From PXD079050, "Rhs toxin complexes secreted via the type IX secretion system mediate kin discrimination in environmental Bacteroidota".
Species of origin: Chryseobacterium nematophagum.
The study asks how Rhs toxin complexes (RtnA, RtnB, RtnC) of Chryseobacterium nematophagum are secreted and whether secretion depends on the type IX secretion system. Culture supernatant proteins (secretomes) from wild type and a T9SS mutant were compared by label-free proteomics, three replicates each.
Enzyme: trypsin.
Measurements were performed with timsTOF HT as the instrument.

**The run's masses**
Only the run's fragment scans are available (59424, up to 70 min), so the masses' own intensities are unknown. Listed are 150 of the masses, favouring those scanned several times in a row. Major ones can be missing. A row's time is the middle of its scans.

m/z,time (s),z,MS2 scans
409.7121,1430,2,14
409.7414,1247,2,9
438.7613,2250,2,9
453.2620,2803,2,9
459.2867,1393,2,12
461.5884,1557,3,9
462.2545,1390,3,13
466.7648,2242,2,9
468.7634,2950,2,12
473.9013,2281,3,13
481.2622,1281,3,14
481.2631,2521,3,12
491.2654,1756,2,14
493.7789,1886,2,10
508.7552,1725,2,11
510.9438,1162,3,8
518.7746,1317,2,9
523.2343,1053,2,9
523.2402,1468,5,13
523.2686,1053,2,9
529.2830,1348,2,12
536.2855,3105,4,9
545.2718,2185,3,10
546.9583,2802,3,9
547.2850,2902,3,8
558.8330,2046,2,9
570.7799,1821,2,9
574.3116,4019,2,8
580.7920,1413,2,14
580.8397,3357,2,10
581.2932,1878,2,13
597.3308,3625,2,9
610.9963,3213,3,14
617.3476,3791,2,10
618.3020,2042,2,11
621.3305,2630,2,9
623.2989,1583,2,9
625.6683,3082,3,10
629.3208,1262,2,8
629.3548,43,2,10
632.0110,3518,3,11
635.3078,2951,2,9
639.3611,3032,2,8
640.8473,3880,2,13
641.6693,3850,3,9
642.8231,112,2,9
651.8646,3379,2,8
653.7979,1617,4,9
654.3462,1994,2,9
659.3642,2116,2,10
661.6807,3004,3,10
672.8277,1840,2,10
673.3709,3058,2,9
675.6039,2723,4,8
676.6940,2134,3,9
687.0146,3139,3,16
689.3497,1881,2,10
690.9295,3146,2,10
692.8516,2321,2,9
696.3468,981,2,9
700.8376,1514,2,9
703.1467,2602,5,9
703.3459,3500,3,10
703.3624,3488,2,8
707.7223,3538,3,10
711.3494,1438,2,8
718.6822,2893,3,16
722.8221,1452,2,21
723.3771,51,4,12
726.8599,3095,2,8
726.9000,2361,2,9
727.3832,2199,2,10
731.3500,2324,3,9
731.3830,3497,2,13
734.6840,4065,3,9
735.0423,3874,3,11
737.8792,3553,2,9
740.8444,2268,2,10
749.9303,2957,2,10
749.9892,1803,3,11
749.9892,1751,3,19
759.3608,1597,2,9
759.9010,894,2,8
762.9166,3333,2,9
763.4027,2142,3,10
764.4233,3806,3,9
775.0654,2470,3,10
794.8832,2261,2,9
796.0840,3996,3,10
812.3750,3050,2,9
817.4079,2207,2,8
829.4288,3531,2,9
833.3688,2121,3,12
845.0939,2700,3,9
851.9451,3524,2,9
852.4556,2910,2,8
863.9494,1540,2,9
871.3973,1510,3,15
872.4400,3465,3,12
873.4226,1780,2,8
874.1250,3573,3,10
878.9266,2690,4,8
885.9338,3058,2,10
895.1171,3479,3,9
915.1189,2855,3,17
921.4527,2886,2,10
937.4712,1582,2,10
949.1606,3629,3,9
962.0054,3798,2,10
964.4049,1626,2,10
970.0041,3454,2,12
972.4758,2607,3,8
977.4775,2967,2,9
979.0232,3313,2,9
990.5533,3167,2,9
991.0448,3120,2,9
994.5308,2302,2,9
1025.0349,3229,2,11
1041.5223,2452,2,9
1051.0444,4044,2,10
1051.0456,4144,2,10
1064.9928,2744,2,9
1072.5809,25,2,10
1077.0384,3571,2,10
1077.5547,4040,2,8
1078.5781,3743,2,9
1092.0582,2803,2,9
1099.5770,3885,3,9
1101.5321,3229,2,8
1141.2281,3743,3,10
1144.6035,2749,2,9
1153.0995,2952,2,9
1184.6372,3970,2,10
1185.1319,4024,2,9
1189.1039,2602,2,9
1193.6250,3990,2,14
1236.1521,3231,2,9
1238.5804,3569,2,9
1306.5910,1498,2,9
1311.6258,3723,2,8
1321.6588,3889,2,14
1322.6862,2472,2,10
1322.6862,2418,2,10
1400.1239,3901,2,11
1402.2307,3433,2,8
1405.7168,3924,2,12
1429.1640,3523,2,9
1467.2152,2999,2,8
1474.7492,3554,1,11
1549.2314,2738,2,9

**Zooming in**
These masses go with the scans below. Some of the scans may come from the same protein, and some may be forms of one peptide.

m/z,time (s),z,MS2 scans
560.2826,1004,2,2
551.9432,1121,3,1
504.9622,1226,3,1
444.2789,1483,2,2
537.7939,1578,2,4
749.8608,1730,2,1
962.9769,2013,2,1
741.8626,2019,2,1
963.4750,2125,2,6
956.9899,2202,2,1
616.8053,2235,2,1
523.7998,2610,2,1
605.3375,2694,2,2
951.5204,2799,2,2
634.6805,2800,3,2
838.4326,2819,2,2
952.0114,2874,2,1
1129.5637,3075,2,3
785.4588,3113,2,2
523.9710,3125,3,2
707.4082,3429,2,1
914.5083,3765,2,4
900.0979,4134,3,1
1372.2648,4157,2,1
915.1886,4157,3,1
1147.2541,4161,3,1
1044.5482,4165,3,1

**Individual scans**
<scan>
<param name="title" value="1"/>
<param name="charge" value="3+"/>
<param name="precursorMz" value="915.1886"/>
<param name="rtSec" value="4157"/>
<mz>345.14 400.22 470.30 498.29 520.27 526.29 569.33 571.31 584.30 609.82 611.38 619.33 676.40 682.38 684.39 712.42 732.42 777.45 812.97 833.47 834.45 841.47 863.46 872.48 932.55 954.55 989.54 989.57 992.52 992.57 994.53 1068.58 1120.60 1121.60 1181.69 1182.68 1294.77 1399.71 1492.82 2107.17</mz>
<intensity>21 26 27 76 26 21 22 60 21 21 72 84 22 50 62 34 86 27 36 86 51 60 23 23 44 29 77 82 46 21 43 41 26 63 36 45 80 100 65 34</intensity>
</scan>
Candidate peptides:
* IGDVLITEINILSEIMGVTLVNASTK (99%)
Fragment annotation: 732.42 is y7 | 833.47 is y8 | 989.57 is y10 | 1294.77 is b12 | 498.29 is b5 | 611.38 is b6 | 1492.82 is b14-18 | 841.47 is b8 | 932.55 is y9 | 1068.58 is b10 | 1181.69 is b11 | 712.42 is b7 | 2107.17 is b20-18 | 954.55 is b9 | 470.30 is a5 | 1120.60 is y11 | 520.27 is y5

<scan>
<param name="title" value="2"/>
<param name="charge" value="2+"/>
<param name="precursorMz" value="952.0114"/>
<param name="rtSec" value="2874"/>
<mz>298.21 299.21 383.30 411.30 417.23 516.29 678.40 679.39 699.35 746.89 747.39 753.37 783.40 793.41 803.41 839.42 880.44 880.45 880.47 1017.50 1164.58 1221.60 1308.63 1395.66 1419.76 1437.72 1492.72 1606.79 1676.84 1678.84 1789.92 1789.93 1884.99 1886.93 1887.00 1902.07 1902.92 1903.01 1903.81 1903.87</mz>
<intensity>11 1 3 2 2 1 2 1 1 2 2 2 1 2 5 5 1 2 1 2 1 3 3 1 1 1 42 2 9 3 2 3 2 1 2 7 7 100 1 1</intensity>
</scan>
Candidate peptides:
* IIALPSSGFHSN(+0.98)GFSLVR (95%)
Fragment annotation: 1903.01 is p | 1492.72 is y14 | 298.21 is b3 | 1676.84 is y16 | 803.41 is y15^2 | 1221.60 is y11 | 1308.63 is y12 | 383.30 is a4 | 880.45 is y8 | 411.30 is b4 | 1789.92 is y17 | 1017.50 is y9 | 678.40 is y6 | 793.41 is y7 | 1164.58 is y10 | 1395.66 is y13

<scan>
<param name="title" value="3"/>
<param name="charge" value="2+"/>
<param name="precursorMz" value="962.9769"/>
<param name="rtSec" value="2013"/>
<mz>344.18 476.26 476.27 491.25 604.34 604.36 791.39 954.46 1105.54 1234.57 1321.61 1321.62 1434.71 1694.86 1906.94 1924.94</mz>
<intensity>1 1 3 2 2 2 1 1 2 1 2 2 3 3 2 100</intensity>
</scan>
Candidate peptides:
* TEIFISESNGGADKPGFR (90%)
Fragment annotation: 1924.94 is p | 1694.86 is y16 | 1434.71 is y14 | 1321.61 is b13 | 604.34 is b5 | 1105.54 is y11 | 604.36 is y5 | 491.25 is b4 | 791.39 is y15^2 | 476.26 is y4 | 344.18 is b3 | 954.46 is p-17^2 | 1234.57 is y12

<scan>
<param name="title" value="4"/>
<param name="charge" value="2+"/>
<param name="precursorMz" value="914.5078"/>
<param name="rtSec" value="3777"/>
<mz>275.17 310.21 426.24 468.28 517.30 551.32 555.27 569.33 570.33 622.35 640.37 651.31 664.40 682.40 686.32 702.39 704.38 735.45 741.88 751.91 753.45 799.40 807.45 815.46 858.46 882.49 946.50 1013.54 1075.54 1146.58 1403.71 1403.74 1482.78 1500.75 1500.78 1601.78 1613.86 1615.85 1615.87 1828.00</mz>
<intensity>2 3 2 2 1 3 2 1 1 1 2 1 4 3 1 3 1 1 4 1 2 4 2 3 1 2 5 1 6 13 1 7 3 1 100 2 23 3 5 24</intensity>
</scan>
Candidate peptides: no reliable match

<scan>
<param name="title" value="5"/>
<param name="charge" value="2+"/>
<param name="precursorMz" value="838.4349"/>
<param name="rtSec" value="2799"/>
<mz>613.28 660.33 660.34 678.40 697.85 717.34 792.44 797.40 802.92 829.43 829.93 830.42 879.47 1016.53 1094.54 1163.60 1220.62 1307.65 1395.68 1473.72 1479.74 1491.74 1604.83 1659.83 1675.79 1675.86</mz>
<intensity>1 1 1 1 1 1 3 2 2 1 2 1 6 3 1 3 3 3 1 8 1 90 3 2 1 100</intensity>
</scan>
Candidate peptides:
* ALPSSGFHSNGFSLVR (99%)
Fragment annotation: 1675.86 is p | 1491.74 is y14 | 1473.72 is y14-18 | 879.47 is y8 | 1307.65 is y12 | 1220.62 is y11 | 1604.83 is y15 | 1016.53 is y9 | 792.44 is y7 | 1163.60 is y10 | 829.93 is p-18^2 M+1 | 797.40 is b8 | 802.92 is y15^2 | 678.40 is y6 | 660.34 is b7 | 829.43 is p-18^2 | 613.28 is PSSGFH internal | 697.85 is y13^2

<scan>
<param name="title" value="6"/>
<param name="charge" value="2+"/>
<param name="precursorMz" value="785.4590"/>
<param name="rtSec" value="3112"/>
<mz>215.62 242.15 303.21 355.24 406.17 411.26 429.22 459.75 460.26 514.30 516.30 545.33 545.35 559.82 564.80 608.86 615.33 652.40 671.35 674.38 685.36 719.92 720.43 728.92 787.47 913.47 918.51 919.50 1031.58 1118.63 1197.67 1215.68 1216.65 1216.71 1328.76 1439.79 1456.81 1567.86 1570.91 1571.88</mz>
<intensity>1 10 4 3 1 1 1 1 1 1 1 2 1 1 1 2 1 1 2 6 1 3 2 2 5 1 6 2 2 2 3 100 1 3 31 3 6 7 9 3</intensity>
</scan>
Candidate peptides:
* IQIPSIMLELEKR (99%)
Fragment annotation: 1215.68 is y10 | 1328.76 is y11 | 242.15 is b2 | 1456.81 is y12 | 674.38 is y5 | 918.51 is y7 | 787.47 is y6 | 303.21 is y2 | 355.24 is b3 | 1197.67 is y10-18 | 719.92 is y12-18^2 | 1439.79 is y12-17 | 1031.58 is y8 | 1118.63 is y9 | 728.92 is y12^2 | 545.35 is y4 | 559.82 is y9^2 | 652.40 is b6 | 516.30 is y8^2 | 459.75 is y7^2 | 411.26 is IPSI internal | 429.22 is PSIM internal

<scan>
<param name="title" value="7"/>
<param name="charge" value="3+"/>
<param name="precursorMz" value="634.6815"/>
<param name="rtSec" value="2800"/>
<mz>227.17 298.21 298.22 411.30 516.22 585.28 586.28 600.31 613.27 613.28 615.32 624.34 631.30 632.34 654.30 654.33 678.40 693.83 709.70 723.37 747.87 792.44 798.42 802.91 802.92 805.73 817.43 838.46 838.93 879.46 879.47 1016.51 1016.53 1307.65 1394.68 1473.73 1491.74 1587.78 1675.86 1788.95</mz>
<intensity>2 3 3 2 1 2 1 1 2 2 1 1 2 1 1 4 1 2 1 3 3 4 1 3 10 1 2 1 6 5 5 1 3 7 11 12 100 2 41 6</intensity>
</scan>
Relative to scan 2, the neutral mass is about 0.99 Da lighter. Shared peaks include that scan's b3, b4 and y6. Moved by the same mass: scan 2's y7 to 792.44, y8 to 879.47, y9 to 1016.53, y12 to 1307.65, y13 to 1394.68.
Candidate peptides:
* IIALPSSGFHSNGFSLVR (99%)
Fragment annotation: 1491.74 is y14 | 1675.86 is y16 | 1473.73 is y14-18 | 1394.68 is y13 | 1307.65 is y12 | 1788.95 is y17 | 879.47 is y8 | 654.33 is y12^2 | 792.44 is y7 | 1016.53 is y9 | 298.21 is b3 | 802.91 is y15^2 | 411.30 is b4 | 613.27 is PSSGFH internal | 1587.78 is y15-17 | 227.17 is b2 | 678.40 is y6

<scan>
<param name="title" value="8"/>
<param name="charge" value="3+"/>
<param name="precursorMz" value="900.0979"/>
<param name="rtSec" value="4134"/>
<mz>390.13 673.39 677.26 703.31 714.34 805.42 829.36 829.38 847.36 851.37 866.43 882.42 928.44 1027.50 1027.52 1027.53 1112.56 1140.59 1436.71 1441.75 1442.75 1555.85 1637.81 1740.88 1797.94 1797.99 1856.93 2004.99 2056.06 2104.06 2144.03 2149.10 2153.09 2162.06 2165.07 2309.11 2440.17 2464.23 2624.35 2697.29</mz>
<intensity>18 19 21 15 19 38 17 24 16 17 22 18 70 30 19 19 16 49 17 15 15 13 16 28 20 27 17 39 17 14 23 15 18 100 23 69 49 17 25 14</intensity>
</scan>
Candidate peptides:
* EEMFGTFNMGIGMILVVDTEHAEK (90%)
Fragment annotation: 2162.06 is y20 | 928.44 is y8 | 2309.11 is y21 | 1140.59 is y10 | 2440.17 is y22 | 1027.50 is y9 | 2144.03 is y20-18 | 677.26 is b6-18 | 714.34 is y6 | 390.13 is b3 | 829.36 is y7 | 1856.93 is y17 | 1442.75 is y13 M+1 | 1441.75 is y13

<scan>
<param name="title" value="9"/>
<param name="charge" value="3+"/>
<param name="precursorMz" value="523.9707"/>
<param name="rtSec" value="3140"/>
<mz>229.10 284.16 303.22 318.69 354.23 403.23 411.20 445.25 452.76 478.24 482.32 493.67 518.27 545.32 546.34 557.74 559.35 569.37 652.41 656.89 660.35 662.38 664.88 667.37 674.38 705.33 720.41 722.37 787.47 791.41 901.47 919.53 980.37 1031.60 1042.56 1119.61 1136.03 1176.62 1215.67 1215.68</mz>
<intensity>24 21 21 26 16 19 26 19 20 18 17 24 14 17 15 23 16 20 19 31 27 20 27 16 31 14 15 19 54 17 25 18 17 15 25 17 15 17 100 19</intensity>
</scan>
The same neutral mass as scan 6, in a different charge state and at about the same time. Recurring here: that scan's b6, y2, y5, y6, y8 and y10.
Candidate peptides:
* IQIPSIMLELEKR (99%)
Fragment annotation: 787.47 is y6 | 674.38 is y5 | 664.88 is y11^2 | 901.47 is y7-17 | 303.22 is y2 | 652.41 is b6 | 1215.68 is y10 | 445.25 is SIML internal | 720.41 is y12-17^2 | 1031.60 is y8

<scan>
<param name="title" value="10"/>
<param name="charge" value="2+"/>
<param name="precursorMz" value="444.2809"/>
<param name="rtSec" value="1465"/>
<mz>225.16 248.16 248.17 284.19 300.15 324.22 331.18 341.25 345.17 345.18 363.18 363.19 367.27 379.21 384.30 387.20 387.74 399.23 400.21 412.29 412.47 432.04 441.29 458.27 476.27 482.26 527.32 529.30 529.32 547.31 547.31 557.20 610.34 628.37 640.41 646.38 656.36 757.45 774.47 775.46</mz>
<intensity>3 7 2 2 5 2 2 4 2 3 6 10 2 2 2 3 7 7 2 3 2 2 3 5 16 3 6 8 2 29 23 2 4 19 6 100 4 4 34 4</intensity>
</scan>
Candidate peptides:
* LKVALDTK (99%)
Fragment annotation: 646.38 is y6 | 774.47 is y7 | 547.31 is y5 | 628.37 is y6-18 | 476.27 is y4 | 363.19 is y3 | 529.30 is y5-18 | 399.23 is VALD internal | 248.16 is y2 | 387.74 is y7^2 | 640.41 is b6 | 300.15 is ALD internal | 458.27 is y4-18 | 757.45 is y7-17 | 341.25 is b3 | 412.29 is b4 | 345.18 is y3-18 | 384.30 is a4 | 324.22 is b3-17

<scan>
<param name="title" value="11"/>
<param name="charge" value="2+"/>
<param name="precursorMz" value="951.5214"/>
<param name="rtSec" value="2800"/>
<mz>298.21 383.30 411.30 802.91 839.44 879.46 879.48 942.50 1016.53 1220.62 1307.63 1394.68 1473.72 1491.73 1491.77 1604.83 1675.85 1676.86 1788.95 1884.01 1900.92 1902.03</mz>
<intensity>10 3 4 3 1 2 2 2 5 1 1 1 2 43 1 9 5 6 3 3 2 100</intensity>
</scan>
Same neutral mass as scan 7, at another charge and at about the same time. Recurring here: scan 7's y8, y9, y12, y13, y14, y15^2, y16 and y17.
Candidate peptides:
* IIALPSSGFHSNGFSLVR (99%)
Fragment annotation: 1902.03 is p | 1491.73 is y14 | 298.21 is b3 | 1604.83 is y15 | 1675.85 is y16 | 1016.53 is y9 | 411.30 is b4 | 383.30 is a4 | 1788.95 is y17 | 802.91 is y15^2 | 1473.72 is y14-18 | 879.46 is y8 | 942.50 is p-18^2 | 1307.63 is y12 | 1394.68 is y13 | 1220.62 is y11

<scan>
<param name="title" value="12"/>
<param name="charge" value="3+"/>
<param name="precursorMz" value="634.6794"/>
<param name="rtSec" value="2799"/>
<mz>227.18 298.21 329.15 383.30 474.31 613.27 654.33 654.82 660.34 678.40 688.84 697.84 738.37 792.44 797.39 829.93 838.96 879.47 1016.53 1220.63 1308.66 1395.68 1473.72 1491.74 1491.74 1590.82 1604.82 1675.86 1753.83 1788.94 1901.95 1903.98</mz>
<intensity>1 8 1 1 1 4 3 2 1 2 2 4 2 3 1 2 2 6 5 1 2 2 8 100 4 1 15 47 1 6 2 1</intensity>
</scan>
Same precursor as scan 7 and at about the same time. Shared peaks include that scan's y6, y7, y8, y9, y12^2, y14, y16 and y17.
Candidate peptides:
* IIALPSSGFHSNGFSLVR (99%)
Fragment annotation: 1491.74 is y14 | 1675.86 is y16 | 1604.82 is y15 | 298.21 is b3 | 1473.72 is y14-18 | 879.47 is y8 | 1788.94 is y17 | 1016.53 is y9 | 613.27 is PSSGFH internal | 697.84 is y13^2 | 654.33 is y12^2 | 792.44 is y7 | 678.40 is y6 | 829.93 is y16-17^2 | 688.84 is y13-18^2 | 1220.63 is y11 | 227.18 is b2 | 474.31 is y4

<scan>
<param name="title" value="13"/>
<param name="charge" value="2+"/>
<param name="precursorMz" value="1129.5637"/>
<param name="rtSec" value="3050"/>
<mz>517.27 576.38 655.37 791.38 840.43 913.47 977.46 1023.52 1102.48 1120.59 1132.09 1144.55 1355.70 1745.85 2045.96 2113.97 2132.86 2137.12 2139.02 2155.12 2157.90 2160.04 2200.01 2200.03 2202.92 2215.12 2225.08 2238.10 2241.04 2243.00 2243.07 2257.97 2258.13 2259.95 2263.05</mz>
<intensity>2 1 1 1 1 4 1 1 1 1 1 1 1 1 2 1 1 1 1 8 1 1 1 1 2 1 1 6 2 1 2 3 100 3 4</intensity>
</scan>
Candidate peptides:
* VLHLLDDAYEIGEITEGNEK (60%)
Fragment annotation: 2258.13 is p | 2045.96 is y18 | 576.38 is b5

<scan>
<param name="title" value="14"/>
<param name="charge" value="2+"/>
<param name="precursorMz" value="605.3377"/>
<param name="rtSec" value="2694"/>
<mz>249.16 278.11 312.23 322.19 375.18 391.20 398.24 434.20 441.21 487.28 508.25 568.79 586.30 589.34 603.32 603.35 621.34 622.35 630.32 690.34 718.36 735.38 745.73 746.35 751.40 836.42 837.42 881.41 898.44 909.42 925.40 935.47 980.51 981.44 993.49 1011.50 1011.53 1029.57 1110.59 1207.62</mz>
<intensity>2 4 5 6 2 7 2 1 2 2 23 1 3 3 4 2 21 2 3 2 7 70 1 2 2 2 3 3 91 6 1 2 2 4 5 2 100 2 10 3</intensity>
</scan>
Candidate peptides:
* VVLYNLGEFR (99%)
Fragment annotation: 1011.53 is y8 | 898.44 is y7 | 735.38 is y6 | 508.25 is y4 | 621.34 is y5 | 1110.59 is y9 | 718.36 is y6-17 | 391.20 is LYN internal | 322.19 is y2 | 312.23 is b3 | 603.32 is y5-18 | 278.11 is YN internal | 589.34 is b5 | 881.41 is y7-17 | 441.21 is y7-17^2 | 434.20 is y3-17

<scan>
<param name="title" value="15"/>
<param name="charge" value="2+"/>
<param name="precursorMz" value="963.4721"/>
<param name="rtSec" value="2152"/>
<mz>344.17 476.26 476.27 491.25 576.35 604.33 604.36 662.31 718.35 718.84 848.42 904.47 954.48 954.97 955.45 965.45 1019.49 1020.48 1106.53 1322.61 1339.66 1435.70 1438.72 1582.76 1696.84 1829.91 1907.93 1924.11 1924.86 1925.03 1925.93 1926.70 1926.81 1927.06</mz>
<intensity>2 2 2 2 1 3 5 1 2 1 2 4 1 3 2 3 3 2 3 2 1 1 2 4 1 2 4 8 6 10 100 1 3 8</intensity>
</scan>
Against scan 3, the neutral mass is about 0.99 Da heavier. Shared peaks include that scan's b4, b5, y4 and y5. Moved by the same mass: scan 3's y11 to 1106.53, y14 to 1435.70.
Candidate peptides:
* TEIFISESN(+0.98)GGADKPGFR (99%)
Fragment annotation: 1925.93 is p | 604.36 is y5 | 904.47 is y9 | 1582.76 is y15 | 1106.53 is y11 | 1019.49 is y10 | 954.97 is p-17^2 | 604.33 is b5 | 491.25 is b4 | 848.42 is y16^2 | 718.35 is y14^2 | 476.26 is y4 | 1322.61 is y13 | 1435.70 is y14

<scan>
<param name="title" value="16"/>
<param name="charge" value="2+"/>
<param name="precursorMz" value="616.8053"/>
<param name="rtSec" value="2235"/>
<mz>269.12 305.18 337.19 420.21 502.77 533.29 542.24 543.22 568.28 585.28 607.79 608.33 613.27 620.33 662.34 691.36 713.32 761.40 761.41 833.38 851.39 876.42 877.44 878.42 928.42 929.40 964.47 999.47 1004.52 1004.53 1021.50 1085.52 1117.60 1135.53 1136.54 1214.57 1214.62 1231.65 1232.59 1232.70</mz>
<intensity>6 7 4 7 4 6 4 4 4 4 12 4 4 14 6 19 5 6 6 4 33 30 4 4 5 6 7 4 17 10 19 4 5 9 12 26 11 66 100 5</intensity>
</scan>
Candidate peptides:
* PNGLC(+57.02)ASIDASK (99%)
Fragment annotation: 1232.59 is p | 851.39 is y8 | 1021.50 is y10 | 691.36 is y7 | 620.33 is y6 | 607.79 is p-18^2 | 1136.54 is y11 M+1 | 1135.53 is y11 | 964.47 is y9 | 420.21 is y4 | 305.18 is y3 | 533.29 is y5 | 269.12 is b3 | 928.42 is b9 | 833.38 is y8-18 | 542.24 is b5 | 585.28 is a6 | 568.28 is y11^2 | 999.47 is b10 | 613.27 is b6

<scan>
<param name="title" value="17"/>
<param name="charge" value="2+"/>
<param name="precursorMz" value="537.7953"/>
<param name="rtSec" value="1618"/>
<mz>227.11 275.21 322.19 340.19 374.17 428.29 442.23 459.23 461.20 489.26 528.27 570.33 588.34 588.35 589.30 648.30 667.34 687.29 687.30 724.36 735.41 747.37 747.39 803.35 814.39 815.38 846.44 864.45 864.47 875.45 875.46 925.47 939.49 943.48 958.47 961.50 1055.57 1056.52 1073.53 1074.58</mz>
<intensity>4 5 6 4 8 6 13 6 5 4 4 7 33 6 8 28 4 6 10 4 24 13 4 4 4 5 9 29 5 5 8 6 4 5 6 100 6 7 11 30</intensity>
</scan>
Candidate peptides:
* LPEFPTDKK (99%)
Fragment annotation: 961.50 is y8 | 588.34 is y5 | 1074.58 is p | 864.45 is y7 | 735.41 is y6 | 442.23 is PTDK internal | 687.30 is PEFPTD internal | 846.44 is y7-18 | 374.17 is PEF internal | 570.33 is y5-18 | 275.21 is y2 | 461.20 is FPTD internal | 340.19 is b3 | 227.11 is PE internal

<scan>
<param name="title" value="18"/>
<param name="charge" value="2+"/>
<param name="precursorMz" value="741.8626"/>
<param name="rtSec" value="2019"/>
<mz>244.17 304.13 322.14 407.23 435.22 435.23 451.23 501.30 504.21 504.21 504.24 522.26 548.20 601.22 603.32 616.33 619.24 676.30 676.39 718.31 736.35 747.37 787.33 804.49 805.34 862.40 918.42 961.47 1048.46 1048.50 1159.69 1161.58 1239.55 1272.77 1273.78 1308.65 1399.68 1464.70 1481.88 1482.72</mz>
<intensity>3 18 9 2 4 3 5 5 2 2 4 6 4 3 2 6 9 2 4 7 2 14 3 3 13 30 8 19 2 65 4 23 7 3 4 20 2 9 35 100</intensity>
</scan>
Candidate peptides:
* SSFLSVDMDKEPK (99%)
Fragment annotation: 1482.72 is p | 1048.50 is y9 | 862.40 is y7 | 1161.58 is y10 | 1308.65 is y11 | 961.47 is y8 | 304.13 is b3-18 | 747.37 is y6 | 322.14 is b3 | 1239.55 is b11 | 616.33 is y5 | 522.26 is b5 | 501.30 is y4 | 435.22 is b4 | 504.24 is b5-18 | 244.17 is y2 | 504.21 is MDKE internal | 407.23 is a4 | 736.35 is b7 | 603.32 is b6-18

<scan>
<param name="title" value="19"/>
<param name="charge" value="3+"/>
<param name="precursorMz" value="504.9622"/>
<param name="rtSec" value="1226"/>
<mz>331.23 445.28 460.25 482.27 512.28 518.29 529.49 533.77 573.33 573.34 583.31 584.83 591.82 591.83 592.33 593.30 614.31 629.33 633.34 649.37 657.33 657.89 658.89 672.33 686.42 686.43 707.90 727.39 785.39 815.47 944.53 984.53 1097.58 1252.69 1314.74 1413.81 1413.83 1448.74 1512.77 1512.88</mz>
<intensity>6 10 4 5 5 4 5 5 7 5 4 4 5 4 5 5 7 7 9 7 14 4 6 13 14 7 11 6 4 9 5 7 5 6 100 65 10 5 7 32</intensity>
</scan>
Candidate peptides:
* VVKDKQELQNIAK (99%)
Fragment annotation: 1314.74 is y11 | 1413.81 is y12 | 1512.88 is p | 686.42 is y6 | 445.28 is y4 | 815.47 is y7 | 573.33 is y5 | 331.23 is y3 | 592.33 is b10^2 M+1 | 584.83 is y10-18^2 | 591.83 is b10^2 | 583.31 is b10-17^2

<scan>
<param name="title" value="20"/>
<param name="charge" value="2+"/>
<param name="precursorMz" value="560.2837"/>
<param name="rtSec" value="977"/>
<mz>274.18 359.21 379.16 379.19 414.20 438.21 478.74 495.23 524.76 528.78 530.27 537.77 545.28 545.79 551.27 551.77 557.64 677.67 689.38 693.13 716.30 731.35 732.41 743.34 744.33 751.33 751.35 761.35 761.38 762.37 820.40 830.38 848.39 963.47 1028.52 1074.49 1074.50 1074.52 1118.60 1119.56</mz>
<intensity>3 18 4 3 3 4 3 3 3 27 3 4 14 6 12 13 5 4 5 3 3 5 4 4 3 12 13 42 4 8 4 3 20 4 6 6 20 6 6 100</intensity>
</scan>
Candidate peptides:
* NFINSNASPR (60%)
Fragment annotation: 761.35 is b7 | 848.39 is b8 | 359.21 is y3 | 551.77 is p-17^2 | 551.27 is p-18^2 | 743.34 is b7-18 | 820.40 is a8 | 830.38 is b8-18 | 744.33 is b7-17

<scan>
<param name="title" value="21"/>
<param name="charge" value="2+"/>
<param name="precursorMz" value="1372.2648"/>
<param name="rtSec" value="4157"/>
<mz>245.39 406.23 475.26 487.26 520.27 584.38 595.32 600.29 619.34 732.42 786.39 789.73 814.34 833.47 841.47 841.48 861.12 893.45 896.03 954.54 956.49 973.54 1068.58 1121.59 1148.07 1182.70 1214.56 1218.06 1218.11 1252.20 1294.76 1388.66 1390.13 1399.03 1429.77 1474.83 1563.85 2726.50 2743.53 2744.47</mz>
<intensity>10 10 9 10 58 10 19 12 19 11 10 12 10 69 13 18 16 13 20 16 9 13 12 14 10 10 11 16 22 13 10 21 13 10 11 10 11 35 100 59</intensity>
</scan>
Same neutral mass as scan 1, at another charge and at about the same time. Recurring here: that scan's b8, b9, b12, y5, y7 and y8.
Candidate peptides:
* IGDVLITEINILSEIMGVTLVNASTK (90%)
Fragment annotation: 833.47 is y8 | 520.27 is y5 | 619.34 is y6 | 954.54 is b9 | 841.47 is b8 | 732.42 is y7 | 406.23 is y4 | 1294.76 is b12

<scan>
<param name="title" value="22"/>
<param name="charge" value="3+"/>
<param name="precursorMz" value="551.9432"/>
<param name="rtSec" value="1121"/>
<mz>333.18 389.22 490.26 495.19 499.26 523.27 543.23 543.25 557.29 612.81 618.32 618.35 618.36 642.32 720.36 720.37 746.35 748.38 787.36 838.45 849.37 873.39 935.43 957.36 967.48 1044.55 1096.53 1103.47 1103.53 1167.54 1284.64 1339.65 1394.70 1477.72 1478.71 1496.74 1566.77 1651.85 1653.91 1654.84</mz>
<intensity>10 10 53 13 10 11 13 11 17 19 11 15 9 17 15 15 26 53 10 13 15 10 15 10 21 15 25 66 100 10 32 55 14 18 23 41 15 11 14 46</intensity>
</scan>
Candidate peptides:
* SAGVDKEEGYKTVDR (99%)
Fragment annotation: 1339.65 is y11 | 748.38 is y13^2 | 490.26 is y4 | 1096.53 is y9 | 1478.71 is y13-17 | 967.48 is y8 | 612.81 is y10^2 | 1477.72 is y13-18 | 618.35 is y5 | 1566.77 is y14 | 838.45 is y7 | 389.22 is y3 | 873.39 is b9

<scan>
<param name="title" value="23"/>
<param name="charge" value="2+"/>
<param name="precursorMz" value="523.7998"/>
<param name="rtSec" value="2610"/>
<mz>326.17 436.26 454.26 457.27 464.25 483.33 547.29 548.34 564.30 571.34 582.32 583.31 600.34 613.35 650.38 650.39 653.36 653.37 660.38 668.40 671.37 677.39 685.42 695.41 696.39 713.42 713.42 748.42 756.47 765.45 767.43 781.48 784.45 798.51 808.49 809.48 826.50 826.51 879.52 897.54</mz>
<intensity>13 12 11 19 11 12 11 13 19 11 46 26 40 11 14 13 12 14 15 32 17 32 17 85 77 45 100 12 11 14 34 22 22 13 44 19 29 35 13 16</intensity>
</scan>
Candidate peptides:
* QKLTEILAM (99%)
Fragment annotation: 713.42 is b6 | 695.41 is b6-18 | 696.39 is b6-17 | 582.32 is b5-18 | 808.49 is b7-18 | 600.34 is b5 | 826.50 is b7 | 583.31 is b5-17 | 457.27 is LTEI internal | 809.48 is b7-17 | 685.42 is a6 | 897.54 is b8 | 798.51 is a7 | 879.52 is b8-18 | 454.26 is b4-17

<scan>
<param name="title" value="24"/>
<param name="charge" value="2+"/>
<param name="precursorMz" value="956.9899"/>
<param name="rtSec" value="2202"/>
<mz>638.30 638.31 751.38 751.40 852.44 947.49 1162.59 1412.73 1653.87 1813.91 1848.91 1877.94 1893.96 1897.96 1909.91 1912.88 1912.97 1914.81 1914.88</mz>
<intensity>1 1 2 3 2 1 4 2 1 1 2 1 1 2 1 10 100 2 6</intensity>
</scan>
Candidate peptides:
* VC(+57.02)GIAHITGGGLYENVPR (90%)
Fragment annotation: 1912.97 is p | 1162.59 is y11 | 751.40 is b7 | 852.44 is b8 | 1412.73 is y13 | 638.31 is b6 | 1653.87 is y16 | 1813.91 is y17 | 947.49 is y8

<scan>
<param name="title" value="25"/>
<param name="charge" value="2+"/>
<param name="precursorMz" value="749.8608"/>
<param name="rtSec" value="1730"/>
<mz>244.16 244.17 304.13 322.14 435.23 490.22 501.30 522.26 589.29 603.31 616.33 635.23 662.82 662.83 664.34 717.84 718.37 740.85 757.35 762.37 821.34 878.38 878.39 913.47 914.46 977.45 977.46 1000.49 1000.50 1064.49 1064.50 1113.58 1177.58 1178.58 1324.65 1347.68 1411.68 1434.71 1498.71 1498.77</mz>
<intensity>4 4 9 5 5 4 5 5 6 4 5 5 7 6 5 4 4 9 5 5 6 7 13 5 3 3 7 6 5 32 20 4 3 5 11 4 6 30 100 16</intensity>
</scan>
Compared with scan 18, this peptide measures about 16.00 Da heavier. Recurring here: scan 18's b3, b4, b5, y2, y4 and y5. Moved by the same mass: that scan's y7 to 878.39, y8 to 977.46, y9 to 1064.49, y10 to 1177.58, y11 to 1324.65.
Candidate peptides:
* SSFLSVDM(+15.99)DKEPK (99%)
Fragment annotation: 1498.71 is p | 1064.49 is y9 | 878.39 is y7 | 1324.65 is y11 | 304.13 is b3-18 | 740.85 is p-18^2 | 977.46 is y8 | 662.83 is y11^2 | 1411.68 is y12 | 589.29 is y10^2 | 1000.50 is y9-64 | 501.30 is y4 | 616.33 is y5 | 522.26 is b5 | 1178.58 is y10 M+1 | 435.23 is b4 | 322.14 is b3 | 1347.68 is y12-64 | 244.16 is y2 | 1113.58 is y10-64 | 603.31 is b6-18 | 1177.58 is y10

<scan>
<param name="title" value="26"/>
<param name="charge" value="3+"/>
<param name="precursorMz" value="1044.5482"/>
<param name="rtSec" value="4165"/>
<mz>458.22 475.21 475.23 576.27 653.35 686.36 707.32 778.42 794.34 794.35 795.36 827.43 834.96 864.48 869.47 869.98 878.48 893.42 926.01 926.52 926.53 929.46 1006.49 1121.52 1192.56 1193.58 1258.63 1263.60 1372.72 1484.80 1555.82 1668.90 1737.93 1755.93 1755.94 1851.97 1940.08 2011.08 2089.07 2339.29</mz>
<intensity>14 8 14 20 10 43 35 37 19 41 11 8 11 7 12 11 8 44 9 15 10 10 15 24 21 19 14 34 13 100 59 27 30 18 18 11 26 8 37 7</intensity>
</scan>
Candidate peptides:
* IPEAELFELTDLLAISIAADIVSMTGENR (95%)
Fragment annotation: 1484.80 is b13 | 1555.82 is b14 | 893.42 is y8 | 794.35 is y7 | 707.32 is y6 | 1263.60 is y12 | 1737.93 is b16-18 | 1668.90 is b15 | 1940.08 is b18 | 1121.52 is y10 | 1192.56 is y11 | 576.27 is y5 | 1755.94 is b16 | 1006.49 is y9 | 475.23 is y4 | 1258.63 is b11 | 929.46 is b8 | 653.35 is b6 | 2011.08 is b19

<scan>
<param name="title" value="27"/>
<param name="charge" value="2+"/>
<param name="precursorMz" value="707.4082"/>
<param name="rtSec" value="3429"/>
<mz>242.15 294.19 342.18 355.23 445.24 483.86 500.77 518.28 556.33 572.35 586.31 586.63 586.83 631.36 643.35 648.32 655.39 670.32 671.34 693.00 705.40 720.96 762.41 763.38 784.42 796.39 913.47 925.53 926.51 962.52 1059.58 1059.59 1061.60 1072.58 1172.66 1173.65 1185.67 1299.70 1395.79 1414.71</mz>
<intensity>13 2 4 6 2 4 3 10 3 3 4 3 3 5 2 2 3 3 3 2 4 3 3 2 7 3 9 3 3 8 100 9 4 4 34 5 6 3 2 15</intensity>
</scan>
Against scan 9, this peptide measures about 156.09 Da lighter. Shifted by that mass, divided by the ion's charge: scan 9's y5 to 518.28 (y4 here), y10 to 1059.58 (y9 here), y11^2 to 586.83 (y10^2 here).
Candidate peptides:
* IQIPSIMLELEK (99%)
Fragment annotation: 1059.58 is y9 | 1172.66 is y10 | 242.15 is b2 | 518.28 is y4 | 962.52 is y8 | 355.23 is b3 | 631.36 is y5 | 762.41 is y6 | 671.34 is PSIMLE internal | 586.83 is y10^2 | 445.24 is SIML internal

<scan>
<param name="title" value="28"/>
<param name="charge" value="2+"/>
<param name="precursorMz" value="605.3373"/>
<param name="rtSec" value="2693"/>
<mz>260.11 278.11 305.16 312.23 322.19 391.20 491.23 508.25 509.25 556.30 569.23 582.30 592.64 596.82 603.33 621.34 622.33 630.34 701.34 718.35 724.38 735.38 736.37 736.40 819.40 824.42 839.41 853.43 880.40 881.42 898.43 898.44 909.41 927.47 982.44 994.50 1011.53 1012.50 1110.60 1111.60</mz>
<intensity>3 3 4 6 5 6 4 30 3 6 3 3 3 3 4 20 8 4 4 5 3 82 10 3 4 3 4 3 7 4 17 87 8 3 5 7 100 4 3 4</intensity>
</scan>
The same precursor as scan 14 and at about the same time. Shared peaks include that scan's b3, y2, y4, y5, y6, y7, y8 and y9.
Candidate peptides:
* VVLYNLGEFR (99%)
Fragment annotation: 1011.53 is y8 | 898.44 is y7 | 735.38 is y6 | 508.25 is y4 | 621.34 is y5 | 994.50 is y8-17 | 391.20 is LYN internal | 312.23 is b3 | 718.35 is y6-17 | 322.19 is y2 | 881.42 is y7-17 | 491.23 is y4-17 | 305.16 is y2-17 | 596.82 is p-17^2 | 278.11 is YN internal | 1110.60 is y9

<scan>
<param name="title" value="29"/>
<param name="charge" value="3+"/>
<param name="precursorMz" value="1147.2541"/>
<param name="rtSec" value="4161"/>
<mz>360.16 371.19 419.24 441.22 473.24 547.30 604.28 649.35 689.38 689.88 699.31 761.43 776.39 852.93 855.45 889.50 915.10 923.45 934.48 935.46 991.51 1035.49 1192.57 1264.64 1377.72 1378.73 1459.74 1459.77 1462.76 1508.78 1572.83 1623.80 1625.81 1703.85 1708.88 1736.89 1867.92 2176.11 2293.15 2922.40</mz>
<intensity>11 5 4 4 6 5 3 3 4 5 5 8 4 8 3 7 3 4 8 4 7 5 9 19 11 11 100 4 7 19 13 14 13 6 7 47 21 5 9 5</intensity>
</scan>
Candidate peptides:
* ELIGAYEFEVILMDIMLPGLDGMQLTQMIR (90%)
Fragment annotation: 1459.74 is y13 | 1736.89 is b15 | 1867.92 is b16 | 1264.64 is b11 | 1508.78 is b13 | 1623.80 is b14 | 1572.83 is y14 | 1378.73 is b12 M+1 | 1377.72 is b12 | 360.16 is LMD internal | 1192.57 is y10 | 761.43 is y6 | 889.50 is y7 | 1708.88 is a15 | 1703.85 is y15 | 473.24 is ILMD internal | 2176.11 is y19 | 547.30 is y4 | 419.24 is y3 | 923.45 is b8 | 776.39 is b7

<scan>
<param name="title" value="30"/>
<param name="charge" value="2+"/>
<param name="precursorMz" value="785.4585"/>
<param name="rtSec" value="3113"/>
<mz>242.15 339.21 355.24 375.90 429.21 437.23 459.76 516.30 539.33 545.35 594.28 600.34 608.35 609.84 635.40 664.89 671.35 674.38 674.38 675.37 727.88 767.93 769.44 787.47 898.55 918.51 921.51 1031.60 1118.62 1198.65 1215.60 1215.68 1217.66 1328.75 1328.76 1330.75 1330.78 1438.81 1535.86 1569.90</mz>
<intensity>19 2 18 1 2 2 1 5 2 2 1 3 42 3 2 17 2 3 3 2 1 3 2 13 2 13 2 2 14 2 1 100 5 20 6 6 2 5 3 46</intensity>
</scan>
The same precursor as scan 6 and at about the same time. Recurring here: scan 6's y6, y7, y7^2, y8, y8^2, y9, y10 and y11.
Candidate peptides:
* IQIPSIMLELEKR (99%)
Fragment annotation: 1215.68 is y10 | 1569.90 is p | 608.35 is y10^2 | 242.15 is b2 | 355.24 is b3 | 664.89 is y11^2 | 1118.62 is y9 | 918.51 is y7 | 787.47 is y6 | 1328.76 is y11 | 516.30 is y8^2 | 1438.81 is y12-18 | 674.38 is y5 | 1031.60 is y8 | 545.35 is y4 | 1198.65 is y10-17 | 339.21 is QIP internal | 459.76 is y7^2

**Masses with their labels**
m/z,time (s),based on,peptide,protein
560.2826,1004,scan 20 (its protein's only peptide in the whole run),NFINSNASPR (uncertain),"Peptidase C1A papain C-terminal domain-containing protein (A0A3M7LCF9), if the peptide is right (rests on one peptide)"
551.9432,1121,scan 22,SAGVDKEEGYKTVDR,purM
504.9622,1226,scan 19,VVKDKQELQNIAK,Protease complex subunit PrcB family protein (A0A3M7L7Q8)
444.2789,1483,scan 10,LKVALDTK,purM
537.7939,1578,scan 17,LPEFPTDKK,Protease complex subunit PrcB family protein (A0A3M7L7Q8)
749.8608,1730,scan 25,SSFLSVDM(+15.99)DKEPK,Protease complex subunit PrcB family protein (A0A3M7L7Q8)
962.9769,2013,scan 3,TEIFISESNGGADKPGFR,Protease complex subunit PrcB family protein (A0A3M7L7Q8)
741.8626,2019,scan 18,SSFLSVDMDKEPK,Protease complex subunit PrcB family protein (A0A3M7L7Q8)
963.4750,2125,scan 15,TEIFISESN(+0.98)GGADKPGFR,Protease complex subunit PrcB family protein (A0A3M7L7Q8)
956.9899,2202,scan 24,VC(+57.02)GIAHITGGGLYENVPR,purM
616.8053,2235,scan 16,PNGLC(+57.02)ASIDASK,purM
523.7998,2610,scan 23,QKLTEILAM,Thiol:disulfide interchange protein (A0A3M7L8E8)
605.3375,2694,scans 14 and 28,VVLYNLGEFR,Protease complex subunit PrcB family protein (A0A3M7L7Q8)
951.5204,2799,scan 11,IIALPSSGFHSNGFSLVR,purM
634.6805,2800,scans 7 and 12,IIALPSSGFHSNGFSLVR,purM
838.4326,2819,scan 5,ALPSSGFHSNGFSLVR,purM
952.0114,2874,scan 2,IIALPSSGFHSN(+0.98)GFSLVR,purM
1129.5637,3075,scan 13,VLHLLDDAYEIGEITEGNEK (uncertain),"purM, if the peptide is right"
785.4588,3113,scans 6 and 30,IQIPSIMLELEKR,purM
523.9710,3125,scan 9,IQIPSIMLELEKR,purM
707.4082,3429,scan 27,IQIPSIMLELEK,purM
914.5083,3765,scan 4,unknown,-
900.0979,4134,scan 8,EEMFGTFNMGIGMILVVDTEHAEK,purM
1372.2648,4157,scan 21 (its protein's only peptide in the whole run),IGDVLITEINILSEIMGVTLVNASTK,FabZ (A0A3M7LEM7) (rests on one peptide)
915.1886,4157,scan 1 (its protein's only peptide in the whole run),IGDVLITEINILSEIMGVTLVNASTK,FabZ (A0A3M7LEM7) (rests on one peptide)
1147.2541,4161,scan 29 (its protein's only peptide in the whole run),ELIGAYEFEVILMDIMLPGLDGMQLTQMIR,DNA-binding response regulator (A0A3M7LFY9) (rests on one peptide)
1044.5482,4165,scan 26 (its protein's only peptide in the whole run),IPEAELFELTDLLAISIAADIVSMTGENR,recJ (rests on one peptide)

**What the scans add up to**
- Scans 2, 5, 6, 7, 8, 9, 10, 11, 12, 16, 22, 24, 27 and 30: 9 peptides of Phosphoribosylformylglycinamidine cyclo-ligase (purM, A0A3M7LAH2). These scans cover residues 7-21, 66-73, 176-193, 232-249, 252-276 and 282-305 of its 330 residues. Scan 13 may belong here too.
- Scans 3, 14, 15, 17, 18, 19, 25 and 28: 5 peptides of Protease complex subunit PrcB family protein (D1632_14570, A0A3M7L7Q8). These scans cover residues 30-92 of its 152 residues.